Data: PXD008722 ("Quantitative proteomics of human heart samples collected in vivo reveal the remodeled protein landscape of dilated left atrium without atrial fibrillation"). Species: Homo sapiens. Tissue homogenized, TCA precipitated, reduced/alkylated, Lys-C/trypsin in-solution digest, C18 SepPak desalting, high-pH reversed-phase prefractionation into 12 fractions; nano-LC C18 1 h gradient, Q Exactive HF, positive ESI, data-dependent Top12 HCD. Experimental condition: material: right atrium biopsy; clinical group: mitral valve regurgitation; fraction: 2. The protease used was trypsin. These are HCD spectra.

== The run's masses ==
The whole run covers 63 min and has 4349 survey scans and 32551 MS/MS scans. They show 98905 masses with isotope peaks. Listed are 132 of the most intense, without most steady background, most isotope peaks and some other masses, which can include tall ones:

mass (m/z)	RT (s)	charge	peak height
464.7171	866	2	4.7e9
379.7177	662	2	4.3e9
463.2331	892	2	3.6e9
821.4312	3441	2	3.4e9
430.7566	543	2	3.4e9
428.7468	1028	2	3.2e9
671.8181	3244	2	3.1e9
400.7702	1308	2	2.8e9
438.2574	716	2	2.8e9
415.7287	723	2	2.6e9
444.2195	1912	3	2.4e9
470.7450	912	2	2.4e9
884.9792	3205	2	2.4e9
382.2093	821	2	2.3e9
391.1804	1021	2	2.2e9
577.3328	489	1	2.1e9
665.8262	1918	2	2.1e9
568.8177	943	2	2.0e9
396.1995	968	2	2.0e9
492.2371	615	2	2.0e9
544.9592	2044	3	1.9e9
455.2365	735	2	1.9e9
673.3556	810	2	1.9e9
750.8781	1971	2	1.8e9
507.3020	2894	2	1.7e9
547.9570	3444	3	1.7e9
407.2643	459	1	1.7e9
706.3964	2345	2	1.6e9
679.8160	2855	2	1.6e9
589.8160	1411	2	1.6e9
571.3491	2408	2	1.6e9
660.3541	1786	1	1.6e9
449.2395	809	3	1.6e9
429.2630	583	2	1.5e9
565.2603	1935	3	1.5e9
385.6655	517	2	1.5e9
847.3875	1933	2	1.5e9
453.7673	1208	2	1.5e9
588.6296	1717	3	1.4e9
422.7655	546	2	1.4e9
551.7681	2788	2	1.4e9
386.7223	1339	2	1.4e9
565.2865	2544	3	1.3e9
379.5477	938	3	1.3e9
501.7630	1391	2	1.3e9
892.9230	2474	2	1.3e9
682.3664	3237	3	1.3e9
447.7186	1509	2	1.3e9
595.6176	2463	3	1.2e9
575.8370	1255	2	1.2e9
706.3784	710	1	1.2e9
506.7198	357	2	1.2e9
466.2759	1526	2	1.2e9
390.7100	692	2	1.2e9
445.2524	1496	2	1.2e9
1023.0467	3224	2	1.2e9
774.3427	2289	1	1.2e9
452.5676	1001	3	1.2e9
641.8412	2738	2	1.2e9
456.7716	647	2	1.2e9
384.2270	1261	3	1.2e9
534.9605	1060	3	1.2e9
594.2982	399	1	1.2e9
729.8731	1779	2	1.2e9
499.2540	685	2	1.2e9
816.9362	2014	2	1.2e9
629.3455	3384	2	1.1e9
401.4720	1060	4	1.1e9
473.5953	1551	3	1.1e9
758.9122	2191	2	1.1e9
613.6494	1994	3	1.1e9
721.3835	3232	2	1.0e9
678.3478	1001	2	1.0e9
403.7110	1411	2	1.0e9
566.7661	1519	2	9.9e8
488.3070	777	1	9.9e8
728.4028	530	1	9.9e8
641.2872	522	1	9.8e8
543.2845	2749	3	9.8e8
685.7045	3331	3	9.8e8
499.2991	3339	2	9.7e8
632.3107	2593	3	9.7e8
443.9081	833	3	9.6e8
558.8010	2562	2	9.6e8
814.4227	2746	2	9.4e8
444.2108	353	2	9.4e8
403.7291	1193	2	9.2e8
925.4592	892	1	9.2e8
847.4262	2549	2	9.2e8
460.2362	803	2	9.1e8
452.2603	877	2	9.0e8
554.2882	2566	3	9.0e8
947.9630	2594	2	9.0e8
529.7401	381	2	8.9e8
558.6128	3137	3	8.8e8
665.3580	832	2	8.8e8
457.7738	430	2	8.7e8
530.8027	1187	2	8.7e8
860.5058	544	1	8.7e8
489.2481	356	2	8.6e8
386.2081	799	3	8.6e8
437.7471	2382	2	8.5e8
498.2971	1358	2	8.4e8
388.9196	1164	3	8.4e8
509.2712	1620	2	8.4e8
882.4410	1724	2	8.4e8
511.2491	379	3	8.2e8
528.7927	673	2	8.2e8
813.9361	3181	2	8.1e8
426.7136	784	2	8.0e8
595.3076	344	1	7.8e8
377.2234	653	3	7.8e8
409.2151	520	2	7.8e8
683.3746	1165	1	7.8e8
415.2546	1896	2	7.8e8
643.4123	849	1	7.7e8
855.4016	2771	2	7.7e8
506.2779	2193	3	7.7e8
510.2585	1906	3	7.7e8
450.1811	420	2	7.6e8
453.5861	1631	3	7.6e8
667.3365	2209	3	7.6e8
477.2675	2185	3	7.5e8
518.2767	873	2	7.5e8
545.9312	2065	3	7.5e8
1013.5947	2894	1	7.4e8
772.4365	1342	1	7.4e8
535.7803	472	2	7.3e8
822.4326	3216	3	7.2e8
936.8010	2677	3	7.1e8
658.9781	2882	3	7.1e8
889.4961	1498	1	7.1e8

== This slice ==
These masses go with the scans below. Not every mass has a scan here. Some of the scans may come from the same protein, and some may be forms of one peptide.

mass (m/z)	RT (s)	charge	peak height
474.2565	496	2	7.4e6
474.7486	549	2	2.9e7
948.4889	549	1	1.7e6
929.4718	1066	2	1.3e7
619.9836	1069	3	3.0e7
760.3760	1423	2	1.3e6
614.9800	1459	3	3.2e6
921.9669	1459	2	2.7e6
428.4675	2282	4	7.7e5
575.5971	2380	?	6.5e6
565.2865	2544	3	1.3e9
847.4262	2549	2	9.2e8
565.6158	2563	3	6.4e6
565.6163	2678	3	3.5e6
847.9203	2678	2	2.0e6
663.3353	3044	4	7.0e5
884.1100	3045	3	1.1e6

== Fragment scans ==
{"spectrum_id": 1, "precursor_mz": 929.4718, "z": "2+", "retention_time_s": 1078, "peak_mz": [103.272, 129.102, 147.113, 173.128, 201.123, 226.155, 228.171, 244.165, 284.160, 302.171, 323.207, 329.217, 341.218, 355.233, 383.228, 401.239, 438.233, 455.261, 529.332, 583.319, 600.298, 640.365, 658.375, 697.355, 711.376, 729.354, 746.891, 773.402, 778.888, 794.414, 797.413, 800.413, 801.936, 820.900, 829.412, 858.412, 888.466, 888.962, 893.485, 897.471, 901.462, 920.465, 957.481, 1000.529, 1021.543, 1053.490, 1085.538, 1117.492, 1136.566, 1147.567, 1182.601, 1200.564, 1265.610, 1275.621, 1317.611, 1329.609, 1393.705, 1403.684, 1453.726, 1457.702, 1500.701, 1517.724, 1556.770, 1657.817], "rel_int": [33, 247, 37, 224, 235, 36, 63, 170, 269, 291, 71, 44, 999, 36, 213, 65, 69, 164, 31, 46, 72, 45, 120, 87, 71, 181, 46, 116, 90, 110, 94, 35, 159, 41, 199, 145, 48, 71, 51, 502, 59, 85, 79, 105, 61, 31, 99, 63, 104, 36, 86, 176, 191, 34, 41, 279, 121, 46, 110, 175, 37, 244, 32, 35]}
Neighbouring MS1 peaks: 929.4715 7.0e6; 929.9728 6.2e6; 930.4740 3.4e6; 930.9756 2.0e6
Candidates: {"TVTVKEDQVM[Oxidation]QQNPPK": "99%"}
From: Myosin-7 (MYH7, P12883)
Annotated peaks: y1-H2O at 129.102, y1 at 147.113, a2 at 173.128, b2 at 201.123, y2-H2O at 226.155, VK internal at 228.171, y2 at 244.165, b3-H2O at 284.160, b3 at 302.171, y3-H2O at 323.207, TVK internal at 329.217, y3 at 341.218, b4-H2O at 383.228, b4 at 401.239, y4-NH3 at 438.233, y4 at 455.261, b5 at 529.332, y5 at 583.319, b6-H2O at 640.365, b6 at 658.375, y12-CH4SO^2 at 697.355, y6 at 711.376, y12^2 at 729.354, y13-CH4SO^2 at 746.891, b7 at 773.402, y13^2 at 778.888, y7-CH4SO at 794.414, y14-CH4SO^2 at 797.413, y14-NH3^2 at 820.900, y14^2 at 829.412, y7 at 858.412, y8-CH4SO at 893.485, precursor-CH4SO^2 at 897.471, b8 at 901.462, precursor-H2O^2 at 920.465, y8 at 957.481, b9 at 1000.529, y9-CH4SO at 1021.543, y9 at 1085.538, y10-CH4SO at 1136.566, b10 at 1147.567, y10 at 1200.564, y11-CH4SO at 1265.610, b11 at 1275.621, y11 at 1329.609, y12-CH4SO at 1393.705, b12 at 1403.684, b13-CH4SO at 1453.726, y12 at 1457.702, b13-NH3 at 1500.701, b13 at 1517.724, y13 at 1556.770, y14 at 1657.817

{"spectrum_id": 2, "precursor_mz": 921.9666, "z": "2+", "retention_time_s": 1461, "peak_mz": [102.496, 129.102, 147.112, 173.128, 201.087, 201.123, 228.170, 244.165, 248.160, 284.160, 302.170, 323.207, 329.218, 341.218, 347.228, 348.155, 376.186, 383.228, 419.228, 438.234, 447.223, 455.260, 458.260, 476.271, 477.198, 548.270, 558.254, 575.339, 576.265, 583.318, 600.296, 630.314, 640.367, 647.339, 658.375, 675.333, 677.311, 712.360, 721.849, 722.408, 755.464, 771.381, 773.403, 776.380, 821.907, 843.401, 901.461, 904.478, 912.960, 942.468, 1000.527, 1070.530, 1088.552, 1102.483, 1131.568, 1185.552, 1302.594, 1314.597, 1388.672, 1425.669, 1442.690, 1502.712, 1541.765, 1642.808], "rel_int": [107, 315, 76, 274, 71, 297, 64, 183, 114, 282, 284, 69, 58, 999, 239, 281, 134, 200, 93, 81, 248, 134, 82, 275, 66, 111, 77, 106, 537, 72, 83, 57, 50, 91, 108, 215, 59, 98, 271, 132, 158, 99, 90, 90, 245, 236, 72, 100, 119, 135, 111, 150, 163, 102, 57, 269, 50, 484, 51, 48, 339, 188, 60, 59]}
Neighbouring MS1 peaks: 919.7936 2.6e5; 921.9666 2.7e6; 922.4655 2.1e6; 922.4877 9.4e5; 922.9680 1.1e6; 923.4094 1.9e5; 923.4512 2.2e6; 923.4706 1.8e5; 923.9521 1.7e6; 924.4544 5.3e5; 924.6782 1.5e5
Against scan 1, this peptide measures about 15.01 Da lighter. The peaks in common include that scan's b7, b8, b9, y1, y2, y3, y4 and y5. Shifted by that mass: that scan's b12 to 1388.672, b13 to 1502.712, y7 to 843.401, y8 to 942.468, y9 to 1070.530.
Candidates: {"TVTVKEDQVMQ[Deamidated]QNPPK": "80%", "TVTVKEDQVMQQ[Deamidated]NPPK": "15%"}
The peaks do not settle the modification site.
From: Myosin-7 (MYH7, P12883)
Annotated peaks (best match): y1-H2O at 129.102, y1 at 147.112, a2 at 173.128, b2 at 201.123, VK internal at 228.170, y2 at 244.165, b3-H2O at 284.160, b3 at 302.170, y3-H2O at 323.207, TVK internal at 329.218, y3 at 341.218, b4-H2O at 383.228, y4-NH3 at 438.234, y4 at 455.260, TVKE internal at 458.260, y5 at 583.318, b6-H2O at 640.367, b6 at 658.375, y6 at 712.360, y12^2 at 721.849, y13^2 at 771.381, b7 at 773.403, y14^2 at 821.907, y7 at 843.401, b8 at 901.461, precursor-H2O^2 at 912.960, y8 at 942.468, b9 at 1000.527, y9 at 1070.530, b10 at 1131.568, y10 at 1185.552, y11 at 1314.597, b12 at 1388.672, y12-NH3 at 1425.669, y12 at 1442.690, b13 at 1502.712, y13 at 1541.765, y14 at 1642.808

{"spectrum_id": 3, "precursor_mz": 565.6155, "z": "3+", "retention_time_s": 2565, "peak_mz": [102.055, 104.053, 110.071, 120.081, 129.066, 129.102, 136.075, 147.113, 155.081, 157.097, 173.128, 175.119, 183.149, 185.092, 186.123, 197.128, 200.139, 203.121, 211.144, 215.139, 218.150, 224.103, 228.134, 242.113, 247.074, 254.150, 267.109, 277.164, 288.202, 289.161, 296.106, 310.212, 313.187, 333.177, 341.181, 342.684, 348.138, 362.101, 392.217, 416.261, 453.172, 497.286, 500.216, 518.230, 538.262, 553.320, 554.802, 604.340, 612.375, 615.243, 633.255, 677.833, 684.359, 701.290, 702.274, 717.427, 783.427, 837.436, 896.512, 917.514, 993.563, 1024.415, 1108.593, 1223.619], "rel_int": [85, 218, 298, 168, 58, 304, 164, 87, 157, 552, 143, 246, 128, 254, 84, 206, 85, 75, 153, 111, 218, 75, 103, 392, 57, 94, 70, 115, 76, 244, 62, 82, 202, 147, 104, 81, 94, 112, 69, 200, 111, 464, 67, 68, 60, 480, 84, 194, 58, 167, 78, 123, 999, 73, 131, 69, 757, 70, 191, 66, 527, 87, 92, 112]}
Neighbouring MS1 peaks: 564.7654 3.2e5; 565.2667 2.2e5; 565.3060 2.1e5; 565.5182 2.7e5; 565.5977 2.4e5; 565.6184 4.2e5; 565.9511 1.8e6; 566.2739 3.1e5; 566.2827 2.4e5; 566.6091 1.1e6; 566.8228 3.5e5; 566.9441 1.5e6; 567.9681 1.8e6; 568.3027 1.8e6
Candidates: {"SPGVMDN[Deamidated]PLVMHQLR": "99%"}
From: Myosin-7 (MYH7, P12883)
Annotated peaks: M immonium at 104.053, H immonium at 110.071, PG internal at 155.081, a2 at 157.097, y1 at 175.119, PL-CO internal at 183.149, b2 at 185.092, PL internal at 211.144, b3-H2O at 224.103, b3 at 242.113, MD internal at 247.074, PGV internal at 254.150, y4^2 at 277.164, y2 at 288.202, PLV internal at 310.212, a4 at 313.187, b4 at 341.181, y5^2 at 342.684, MDN[Deamidated] internal at 362.101, y6^2 at 392.217, y3 at 416.261, y8^2 at 497.286, PGVMD internal at 500.216, y4 at 553.320, y9^2 at 554.802, PGVMDN[Deamidated] internal at 615.243, y11^2 at 677.833, y5 at 684.359, b7 at 702.274, y6 at 783.427, y7 at 896.512, y8 at 993.563, y9 at 1108.593, y10 at 1223.619

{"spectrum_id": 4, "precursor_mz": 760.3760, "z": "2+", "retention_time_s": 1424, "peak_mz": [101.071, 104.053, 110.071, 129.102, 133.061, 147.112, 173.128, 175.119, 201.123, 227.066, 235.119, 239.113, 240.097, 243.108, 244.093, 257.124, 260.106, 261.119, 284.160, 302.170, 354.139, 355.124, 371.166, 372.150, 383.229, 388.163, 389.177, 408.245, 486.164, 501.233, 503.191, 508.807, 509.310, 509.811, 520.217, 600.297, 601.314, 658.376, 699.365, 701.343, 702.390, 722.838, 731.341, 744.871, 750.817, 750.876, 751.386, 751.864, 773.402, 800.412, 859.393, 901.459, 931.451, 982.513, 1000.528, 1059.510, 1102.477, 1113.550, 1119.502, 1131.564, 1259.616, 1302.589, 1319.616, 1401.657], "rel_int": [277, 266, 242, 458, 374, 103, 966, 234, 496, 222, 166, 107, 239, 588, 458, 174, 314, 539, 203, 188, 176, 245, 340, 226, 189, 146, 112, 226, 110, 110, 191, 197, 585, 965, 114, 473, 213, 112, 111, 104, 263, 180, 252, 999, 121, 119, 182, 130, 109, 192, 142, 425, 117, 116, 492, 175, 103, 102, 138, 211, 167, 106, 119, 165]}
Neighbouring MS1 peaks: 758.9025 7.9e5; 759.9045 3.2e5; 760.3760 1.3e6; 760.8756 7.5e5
Relative to scan 1, the neutral mass is about 338.19 Da lighter. The peaks in common include that scan's b2, b3, b6, b7, b8 and b9. Moved by the same mass: scan 1's y7 to 520.217 (y4 here), y12 to 1119.502 (y9 here), y14 to 1319.616 (y11 here).
Candidates: {"TVTVKEDQVMQQN": "99%"}
From: Myosin-7 (MYH7, P12883)
Annotated peaks: Q immonium at 101.071, M immonium at 104.053, y1 at 133.061, a2 at 173.128, b2 at 201.123, y2-H2O at 243.108, y2-NH3 at 244.093, QQ internal at 257.124, MQ internal at 260.106, y2 at 261.119, b3-H2O at 284.160, b3 at 302.170, y3-H2O at 371.166, y3-NH3 at 372.150, b4-H2O at 383.229, MQQ internal at 388.163, y3 at 389.177, KEDQ internal at 501.233, y4-NH3 at 503.191, y4 at 520.217, b6 at 658.376, y12-NH3^2 at 701.343, precursor-NH3^2 at 751.864, b7 at 773.402, b8 at 901.459, b9-H2O at 982.513, b9 at 1000.528, y9-NH3 at 1102.477, b10-H2O at 1113.550, y9 at 1119.502, b10 at 1131.564, b11 at 1259.616, y11-NH3 at 1302.589, y11 at 1319.616, y12-NH3 at 1401.657

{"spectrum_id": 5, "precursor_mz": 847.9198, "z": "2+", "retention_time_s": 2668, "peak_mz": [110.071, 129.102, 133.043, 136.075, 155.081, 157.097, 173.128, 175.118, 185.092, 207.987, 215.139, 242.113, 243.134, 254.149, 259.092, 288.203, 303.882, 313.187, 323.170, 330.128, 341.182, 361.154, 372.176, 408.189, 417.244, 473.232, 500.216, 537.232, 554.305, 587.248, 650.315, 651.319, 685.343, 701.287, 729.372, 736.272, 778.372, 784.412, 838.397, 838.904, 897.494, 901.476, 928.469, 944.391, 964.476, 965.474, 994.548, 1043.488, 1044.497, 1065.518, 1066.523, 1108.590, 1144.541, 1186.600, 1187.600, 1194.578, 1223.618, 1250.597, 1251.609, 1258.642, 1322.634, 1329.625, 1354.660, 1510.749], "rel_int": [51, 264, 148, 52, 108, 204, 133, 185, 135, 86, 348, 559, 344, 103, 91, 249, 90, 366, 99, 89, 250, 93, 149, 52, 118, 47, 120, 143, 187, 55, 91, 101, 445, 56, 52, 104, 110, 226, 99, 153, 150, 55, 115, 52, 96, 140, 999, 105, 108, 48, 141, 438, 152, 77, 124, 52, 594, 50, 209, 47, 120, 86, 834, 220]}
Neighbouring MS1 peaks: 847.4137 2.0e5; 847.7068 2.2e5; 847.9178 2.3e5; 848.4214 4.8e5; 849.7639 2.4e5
Same neutral mass as scan 3, in a different charge state, but 2 min later. A modification may sit on another residue here, which would move the fragments between the two sites. Shared peaks include scan 3's b2, b3, b4, y1, y2, y9 and y10.
Candidates: {"SPGVMDNPLVMHQ[Deamidated]LR": "99%"}
From: Myosin-7 (MYH7, P12883)
Annotated peaks: H immonium at 110.071, PG internal at 155.081, a2 at 157.097, y1 at 175.118, b2 at 185.092, Q[Deamidated]L-CO internal at 215.139, b3 at 242.113, Q[Deamidated]L internal at 243.134, PGV internal at 254.149, y2 at 288.203, a4 at 313.187, b4-H2O at 323.170, b4 at 341.182, y3 at 417.244, PGVMD internal at 500.216, y4 at 554.305, b6 at 587.248, y5 at 685.343, b7 at 701.287, y6 at 784.412, y7 at 897.494, y8 at 994.548, y9 at 1108.590, y10 at 1223.618, y11 at 1354.660, y13 at 1510.749

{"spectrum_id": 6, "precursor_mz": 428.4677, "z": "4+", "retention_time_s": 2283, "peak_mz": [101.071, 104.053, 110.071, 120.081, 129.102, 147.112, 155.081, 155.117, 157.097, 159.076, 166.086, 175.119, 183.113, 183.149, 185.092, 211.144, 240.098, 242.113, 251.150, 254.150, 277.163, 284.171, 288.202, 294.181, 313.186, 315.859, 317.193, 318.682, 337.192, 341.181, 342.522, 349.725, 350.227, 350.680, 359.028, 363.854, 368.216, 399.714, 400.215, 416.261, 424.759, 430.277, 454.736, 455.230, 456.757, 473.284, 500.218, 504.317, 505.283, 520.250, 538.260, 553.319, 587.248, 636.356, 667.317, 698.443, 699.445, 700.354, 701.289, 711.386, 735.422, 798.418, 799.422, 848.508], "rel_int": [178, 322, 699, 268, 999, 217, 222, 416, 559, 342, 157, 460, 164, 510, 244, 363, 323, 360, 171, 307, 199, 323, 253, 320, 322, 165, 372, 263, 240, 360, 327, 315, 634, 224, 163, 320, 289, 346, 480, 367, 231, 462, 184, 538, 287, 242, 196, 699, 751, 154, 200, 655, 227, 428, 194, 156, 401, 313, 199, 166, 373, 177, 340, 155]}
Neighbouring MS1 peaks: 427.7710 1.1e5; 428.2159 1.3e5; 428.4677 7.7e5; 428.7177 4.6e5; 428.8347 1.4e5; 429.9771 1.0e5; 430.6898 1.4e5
Candidates: {"SPGVMDNPLVM[Oxidation]HQLR via the M+1 peak": "99%"}
From: Myosin-7 (MYH7, P12883)
Annotated peaks: Q immonium at 101.071, M immonium at 104.053, H immonium at 110.071, a2 at 157.097, y1 at 175.119, b2 at 185.092, b3 at 242.113, PGV internal at 254.150, y4^2 at 277.163, y2 at 288.202, a4 at 313.186, y5-CH4SO^2 at 318.682, y8^3 at 337.192, b4 at 341.181, y5^2 at 350.680, y6-CH4SO^2 at 368.216, y6^2 at 400.215, y3 at 416.261, y7-CH4SO^2 at 424.759, y7^2 at 456.757, y8-CH4SO^2 at 473.284, PGVMD internal at 500.218, y8^2 at 505.283, y4 at 553.319, b6 at 587.248, y5-CH4SO at 636.356, y5 at 700.354, b7 at 701.289, y6-CH4SO at 735.422, y6 at 799.422, y7-CH4SO at 848.508

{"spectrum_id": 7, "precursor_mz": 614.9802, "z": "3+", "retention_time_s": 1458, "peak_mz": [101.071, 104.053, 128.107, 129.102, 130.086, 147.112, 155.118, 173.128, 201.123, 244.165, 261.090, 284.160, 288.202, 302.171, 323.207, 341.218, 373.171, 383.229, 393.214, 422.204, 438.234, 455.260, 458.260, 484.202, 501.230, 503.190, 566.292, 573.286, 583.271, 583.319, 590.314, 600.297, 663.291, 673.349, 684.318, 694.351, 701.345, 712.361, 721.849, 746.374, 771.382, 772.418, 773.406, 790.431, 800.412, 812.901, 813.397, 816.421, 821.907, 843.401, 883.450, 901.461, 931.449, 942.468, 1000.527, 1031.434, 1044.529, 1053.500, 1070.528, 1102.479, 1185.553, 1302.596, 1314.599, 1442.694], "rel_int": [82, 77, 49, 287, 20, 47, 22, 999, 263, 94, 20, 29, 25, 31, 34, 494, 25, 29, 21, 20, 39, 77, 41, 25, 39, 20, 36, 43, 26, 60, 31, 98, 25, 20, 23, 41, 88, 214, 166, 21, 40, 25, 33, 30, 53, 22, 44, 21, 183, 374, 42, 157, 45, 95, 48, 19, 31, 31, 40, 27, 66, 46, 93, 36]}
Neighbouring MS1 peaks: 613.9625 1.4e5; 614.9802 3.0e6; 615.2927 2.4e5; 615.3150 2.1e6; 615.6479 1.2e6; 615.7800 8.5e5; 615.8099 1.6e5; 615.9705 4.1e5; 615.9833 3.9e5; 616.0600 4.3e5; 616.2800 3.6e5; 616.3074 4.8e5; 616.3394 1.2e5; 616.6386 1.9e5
Relative to scan 1, this peptide measures about 15.01 Da lighter. Recurring here: that scan's b7, b8, b9, y1, y2, y3, y4 and y5. Shifted by that mass: scan 1's y7 to 843.401, y8 to 942.468, y9 to 1070.528, y10 to 1185.553, y11 to 1314.599.
Candidates: {"TVTVKEDQVMQ[Deamidated]QNPPK": "98%"}
From: Myosin-7 (MYH7, P12883)
Annotated peaks: Q immonium at 101.071, M immonium at 104.053, y1-H2O at 129.102, y1-NH3 at 130.086, y1 at 147.112, a2 at 173.128, b2 at 201.123, y2 at 244.165, MQ[Deamidated] internal at 261.090, b3-H2O at 284.160, b3 at 302.171, y3-H2O at 323.207, y3 at 341.218, KED internal at 373.171, b4-H2O at 383.229, y7^2 at 422.204, y4-NH3 at 438.234, y4 at 455.260, TVKE internal at 458.260, KEDQ internal at 501.230, MQ[Deamidated]QN internal at 503.190, b10^2 at 566.292, y5 at 583.319, y6 at 712.361, y12^2 at 721.849, y13^2 at 771.382, b7 at 773.406, y14-H2O^2 at 812.901, y14-NH3^2 at 813.397, y14^2 at 821.907, y7 at 843.401, b8-H2O at 883.450, b8 at 901.461, y8 at 942.468, b9 at 1000.527, y9-NH3 at 1053.500, y9 at 1070.528, y10 at 1185.553, y11 at 1314.599, y12 at 1442.694

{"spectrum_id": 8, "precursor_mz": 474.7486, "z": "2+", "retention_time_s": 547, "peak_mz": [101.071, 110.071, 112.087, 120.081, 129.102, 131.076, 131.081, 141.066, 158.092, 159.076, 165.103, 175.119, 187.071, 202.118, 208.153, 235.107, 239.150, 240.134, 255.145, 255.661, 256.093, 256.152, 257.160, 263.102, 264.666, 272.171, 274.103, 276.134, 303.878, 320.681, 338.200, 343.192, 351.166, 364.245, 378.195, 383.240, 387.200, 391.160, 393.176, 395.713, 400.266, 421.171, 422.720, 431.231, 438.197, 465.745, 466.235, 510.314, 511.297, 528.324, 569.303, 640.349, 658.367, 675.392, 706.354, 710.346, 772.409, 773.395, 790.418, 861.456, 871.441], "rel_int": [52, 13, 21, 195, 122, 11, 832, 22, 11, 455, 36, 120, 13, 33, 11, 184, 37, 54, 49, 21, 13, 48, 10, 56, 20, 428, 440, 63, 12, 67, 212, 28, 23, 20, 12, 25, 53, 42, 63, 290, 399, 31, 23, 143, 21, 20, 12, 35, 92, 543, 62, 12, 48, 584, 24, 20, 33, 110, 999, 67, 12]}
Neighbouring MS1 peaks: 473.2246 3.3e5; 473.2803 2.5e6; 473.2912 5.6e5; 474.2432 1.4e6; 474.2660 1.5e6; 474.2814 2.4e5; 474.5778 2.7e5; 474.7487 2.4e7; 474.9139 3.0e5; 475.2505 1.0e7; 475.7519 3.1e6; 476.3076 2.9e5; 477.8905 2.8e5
Candidates: {"SAN[Deamidated]FQKPR": "99%"}
From: Myosin-7 (MYH7, P12883)
Annotated peaks: Q immonium at 101.071, R-NH3 immonium at 112.087, F immonium at 120.081, a2 at 131.081, b2-H2O at 141.066, y1-NH3 at 158.092, b2 at 159.076, y1 at 175.119, AN[Deamidated] internal at 187.071, N[Deamidated]F-CO internal at 235.107, y2-NH3 at 255.145, b3-H2O at 256.093, y4-NH3^2 at 256.152, QK internal at 257.160, N[Deamidated]F internal at 263.102, y4^2 at 264.666, y2 at 272.171, b3 at 274.103, FQ internal at 276.134, y5^2 at 338.200, y3-NH3 at 383.240, y6-NH3^2 at 387.200, N[Deamidated]FQ internal at 391.160, a4 at 393.176, y6^2 at 395.713, y3 at 400.266, b4 at 421.171, y7-NH3^2 at 422.720, y7^2 at 431.231, precursor-H2O^2 at 465.745, precursor-NH3^2 at 466.235, y4-H2O at 510.314, y4-NH3 at 511.297, y4 at 528.324, y5-NH3 at 658.367, y5 at 675.392, y6-NH3 at 773.395, y6 at 790.418, y7 at 861.456

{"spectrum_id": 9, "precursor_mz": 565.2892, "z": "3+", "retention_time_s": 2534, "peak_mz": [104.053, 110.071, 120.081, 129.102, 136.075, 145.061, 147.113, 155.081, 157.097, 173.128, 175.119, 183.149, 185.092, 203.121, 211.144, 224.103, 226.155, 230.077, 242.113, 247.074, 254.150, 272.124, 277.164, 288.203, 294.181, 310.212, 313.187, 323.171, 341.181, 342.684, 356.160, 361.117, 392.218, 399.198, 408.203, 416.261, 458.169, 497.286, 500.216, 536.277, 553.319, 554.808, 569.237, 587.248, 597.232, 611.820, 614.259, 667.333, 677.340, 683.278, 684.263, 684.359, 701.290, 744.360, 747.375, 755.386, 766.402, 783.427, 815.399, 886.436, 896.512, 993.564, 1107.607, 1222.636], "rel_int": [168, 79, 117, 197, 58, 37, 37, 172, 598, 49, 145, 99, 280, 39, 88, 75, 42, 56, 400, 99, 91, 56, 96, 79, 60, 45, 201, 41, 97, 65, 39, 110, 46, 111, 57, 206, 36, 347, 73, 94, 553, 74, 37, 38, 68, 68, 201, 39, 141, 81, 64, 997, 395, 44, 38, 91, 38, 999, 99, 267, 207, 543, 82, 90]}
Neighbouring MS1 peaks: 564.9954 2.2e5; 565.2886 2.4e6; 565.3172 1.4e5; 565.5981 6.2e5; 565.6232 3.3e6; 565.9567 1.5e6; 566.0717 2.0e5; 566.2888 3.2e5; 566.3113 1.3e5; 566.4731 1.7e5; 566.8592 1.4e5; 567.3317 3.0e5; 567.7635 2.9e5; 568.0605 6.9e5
Against scan 3, this peptide measures about 0.98 Da lighter. The peaks in common include that scan's y4^2, y5, y5^2, y6, y6^2, y7, y8 and y8^2. Shifted by that mass, divided by the ion's charge: scan 3's b7 to 701.290, y9 to 1107.607, y10 to 1222.636, y11^2 to 677.340.
Candidates: {"SPGVMDNPLVMHQLR": "99%"}
From: Myosin-7 (MYH7, P12883)
Annotated peaks: M immonium at 104.053, H immonium at 110.071, PG internal at 155.081, a2 at 157.097, y1 at 175.119, PL-CO internal at 183.149, b2 at 185.092, PL internal at 211.144, b3-H2O at 224.103, DN internal at 230.077, b3 at 242.113, MD internal at 247.074, PGV internal at 254.150, y4^2 at 277.164, y2 at 288.203, PLV internal at 310.212, a4 at 313.187, b4-H2O at 323.171, b4 at 341.181, y5^2 at 342.684, MDN internal at 361.117, y6^2 at 392.218, y3 at 416.261, MDNP internal at 458.169, y8^2 at 497.286, PGVMD internal at 500.216, y14^3 at 536.277, y4 at 553.319, b6-H2O at 569.237, b6 at 587.248, y10^2 at 611.820, PGVMDN internal at 614.259, y5-NH3 at 667.333, y11^2 at 677.340, b7-H2O at 683.278, b7-NH3 at 684.263, y5 at 684.359, b7 at 701.290, y13^2 at 755.386, y6-NH3 at 766.402, y6 at 783.427, y7 at 896.512, y8 at 993.564, y9 at 1107.607, y10 at 1222.636

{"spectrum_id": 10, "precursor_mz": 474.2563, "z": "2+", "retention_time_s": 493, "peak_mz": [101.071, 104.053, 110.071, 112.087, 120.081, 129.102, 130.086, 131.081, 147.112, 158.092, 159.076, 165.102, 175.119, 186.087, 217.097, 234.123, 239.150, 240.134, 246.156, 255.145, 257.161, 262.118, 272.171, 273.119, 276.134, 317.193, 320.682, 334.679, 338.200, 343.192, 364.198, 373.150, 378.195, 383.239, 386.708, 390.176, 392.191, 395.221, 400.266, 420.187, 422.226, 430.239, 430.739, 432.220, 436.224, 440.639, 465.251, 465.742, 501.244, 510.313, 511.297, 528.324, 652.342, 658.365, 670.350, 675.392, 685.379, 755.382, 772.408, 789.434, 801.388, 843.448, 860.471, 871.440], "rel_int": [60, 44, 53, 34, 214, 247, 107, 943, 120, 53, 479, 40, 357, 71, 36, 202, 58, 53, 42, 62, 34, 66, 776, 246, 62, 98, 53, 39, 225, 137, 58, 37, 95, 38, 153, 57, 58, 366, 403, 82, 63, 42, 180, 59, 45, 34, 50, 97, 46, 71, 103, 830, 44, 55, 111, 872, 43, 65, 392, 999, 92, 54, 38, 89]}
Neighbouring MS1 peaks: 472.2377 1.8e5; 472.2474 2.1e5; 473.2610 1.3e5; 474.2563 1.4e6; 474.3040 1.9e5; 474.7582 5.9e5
Relative to scan 8, the neutral mass is about 0.98 Da lighter. Recurring here: that scan's b2, y1, y2, y3, y4, y5 and y5^2. Shifted by that mass, divided by the ion's charge: that scan's b3 to 273.119, b4 to 420.187, y6 to 789.434, y6^2 to 395.221, y7 to 860.471.
Candidates: {"SANFQKPR": "99%"}
From: Myosin-7 (MYH7, P12883)
Annotated peaks: Q immonium at 101.071, R-NH3 immonium at 112.087, F immonium at 120.081, a2 at 131.081, y1-NH3 at 158.092, b2 at 159.076, y1 at 175.119, AN internal at 186.087, NF-CO internal at 234.123, y2-NH3 at 255.145, QK internal at 257.161, NF internal at 262.118, y2 at 272.171, b3 at 273.119, FQ internal at 276.134, y5^2 at 338.200, b7-H2O^2 at 378.195, y3-NH3 at 383.239, y6-NH3^2 at 386.708, NFQ internal at 390.176, a4 at 392.191, y6^2 at 395.221, y3 at 400.266, b4 at 420.187, y7-NH3^2 at 422.226, y7^2 at 430.739, precursor-H2O^2 at 465.251, precursor-NH3^2 at 465.742, y4-H2O at 510.313, y4-NH3 at 511.297, y4 at 528.324, y5-NH3 at 658.365, y5 at 675.392, b7-H2O at 755.382, y6-NH3 at 772.408, y6 at 789.434, y7-NH3 at 843.448, y7 at 860.471

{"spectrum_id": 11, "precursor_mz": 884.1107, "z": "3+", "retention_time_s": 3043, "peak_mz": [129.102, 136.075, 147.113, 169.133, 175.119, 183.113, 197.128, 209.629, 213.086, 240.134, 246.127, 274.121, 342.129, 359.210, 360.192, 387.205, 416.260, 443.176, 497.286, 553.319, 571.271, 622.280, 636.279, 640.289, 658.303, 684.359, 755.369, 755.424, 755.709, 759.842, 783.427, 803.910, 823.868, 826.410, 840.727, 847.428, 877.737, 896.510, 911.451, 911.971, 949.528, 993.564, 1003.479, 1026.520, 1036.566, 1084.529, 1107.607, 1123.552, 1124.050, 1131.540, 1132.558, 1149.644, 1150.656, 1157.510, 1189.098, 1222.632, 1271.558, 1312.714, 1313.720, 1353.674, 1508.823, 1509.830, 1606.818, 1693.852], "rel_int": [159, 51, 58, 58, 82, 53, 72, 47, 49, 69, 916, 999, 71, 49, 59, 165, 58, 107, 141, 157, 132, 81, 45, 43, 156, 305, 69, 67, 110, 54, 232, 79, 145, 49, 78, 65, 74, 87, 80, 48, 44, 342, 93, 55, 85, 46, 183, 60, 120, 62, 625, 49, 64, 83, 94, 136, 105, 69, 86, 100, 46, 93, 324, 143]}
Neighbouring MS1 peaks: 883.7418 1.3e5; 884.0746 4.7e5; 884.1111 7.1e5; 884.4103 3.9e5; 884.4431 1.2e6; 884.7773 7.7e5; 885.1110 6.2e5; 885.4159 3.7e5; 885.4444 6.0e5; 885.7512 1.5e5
Compared with scan 3, the neutral mass is about 955.49 Da heavier. The peaks in common include scan 3's y1, y3, y4, y5, y6, y7, y8 and y8^2.
Candidates: {"C[Carbamidomethyl]IIPN[Deamidated]ETKSPGVMDNPLVMHQLR": "95%"}
From: Myosin-7 (MYH7, P12883)
Annotated peaks: y1 at 175.119, PN[Deamidated] internal at 213.086, a2 at 246.127, b2 at 274.121, PN[Deamidated]E internal at 342.129, a3 at 359.210, b3 at 387.205, y3 at 416.260, PN[Deamidated]ET internal at 443.176, y8^2 at 497.286, y4 at 553.319, PN[Deamidated]ETK internal at 571.271, PN[Deamidated]ETKS internal at 658.303, y5 at 684.359, y6 at 783.427, y14^2 at 803.910, y15^2 at 847.428, y7 at 896.510, y8 at 993.564, y18^2 at 1026.520, y9 at 1107.607, b10-H2O at 1123.552, y20-NH3^2 at 1124.050, y20^2 at 1132.558, y21^2 at 1189.098, y10 at 1222.632, y11 at 1353.674, y14 at 1606.818, y15 at 1693.852

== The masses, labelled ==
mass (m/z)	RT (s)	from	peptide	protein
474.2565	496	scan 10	SANFQKPR	MYH7
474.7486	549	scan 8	SAN[Deamidated]FQKPR	MYH7
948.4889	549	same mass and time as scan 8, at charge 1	SAN[Deamidated]FQKPR	MYH7
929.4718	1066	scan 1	TVTVKEDQVM[Oxidation]QQNPPK	MYH7
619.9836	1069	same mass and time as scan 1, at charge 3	TVTVKEDQVM[Oxidation]QQNPPK	MYH7
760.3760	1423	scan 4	TVTVKEDQVMQQN	MYH7
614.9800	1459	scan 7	TVTVKEDQVMQ[Deamidated]QNPPK	MYH7
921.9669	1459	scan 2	TVTVKEDQVMQ[Deamidated]QNPPK (site uncertain)	MYH7
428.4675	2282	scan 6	SPGVMDNPLVM[Oxidation]HQLR via the M+1 peak	MYH7
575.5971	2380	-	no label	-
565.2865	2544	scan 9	SPGVMDNPLVMHQLR	MYH7
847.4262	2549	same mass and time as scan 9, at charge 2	SPGVMDNPLVMHQLR	MYH7
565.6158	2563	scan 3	SPGVMDN[Deamidated]PLVMHQLR	MYH7
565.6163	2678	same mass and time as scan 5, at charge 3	SPGVMDNPLVMHQ[Deamidated]LR	MYH7
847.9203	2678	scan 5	SPGVMDNPLVMHQ[Deamidated]LR	MYH7
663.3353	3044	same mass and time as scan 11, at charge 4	C[Carbamidomethyl]IIPN[Deamidated]ETKSPGVMDNPLVMHQLR	MYH7
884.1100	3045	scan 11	C[Carbamidomethyl]IIPN[Deamidated]ETKSPGVMDNPLVMHQLR	MYH7

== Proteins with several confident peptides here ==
- Scans 1, 2, 3, 4, 5, 6, 7, 8, 9, 10 and 11: 5 peptides of Myosin-7 (MYH7, P12883). These scans cover residues 68-83, 560-567 and 672-694 of its 1935 residues.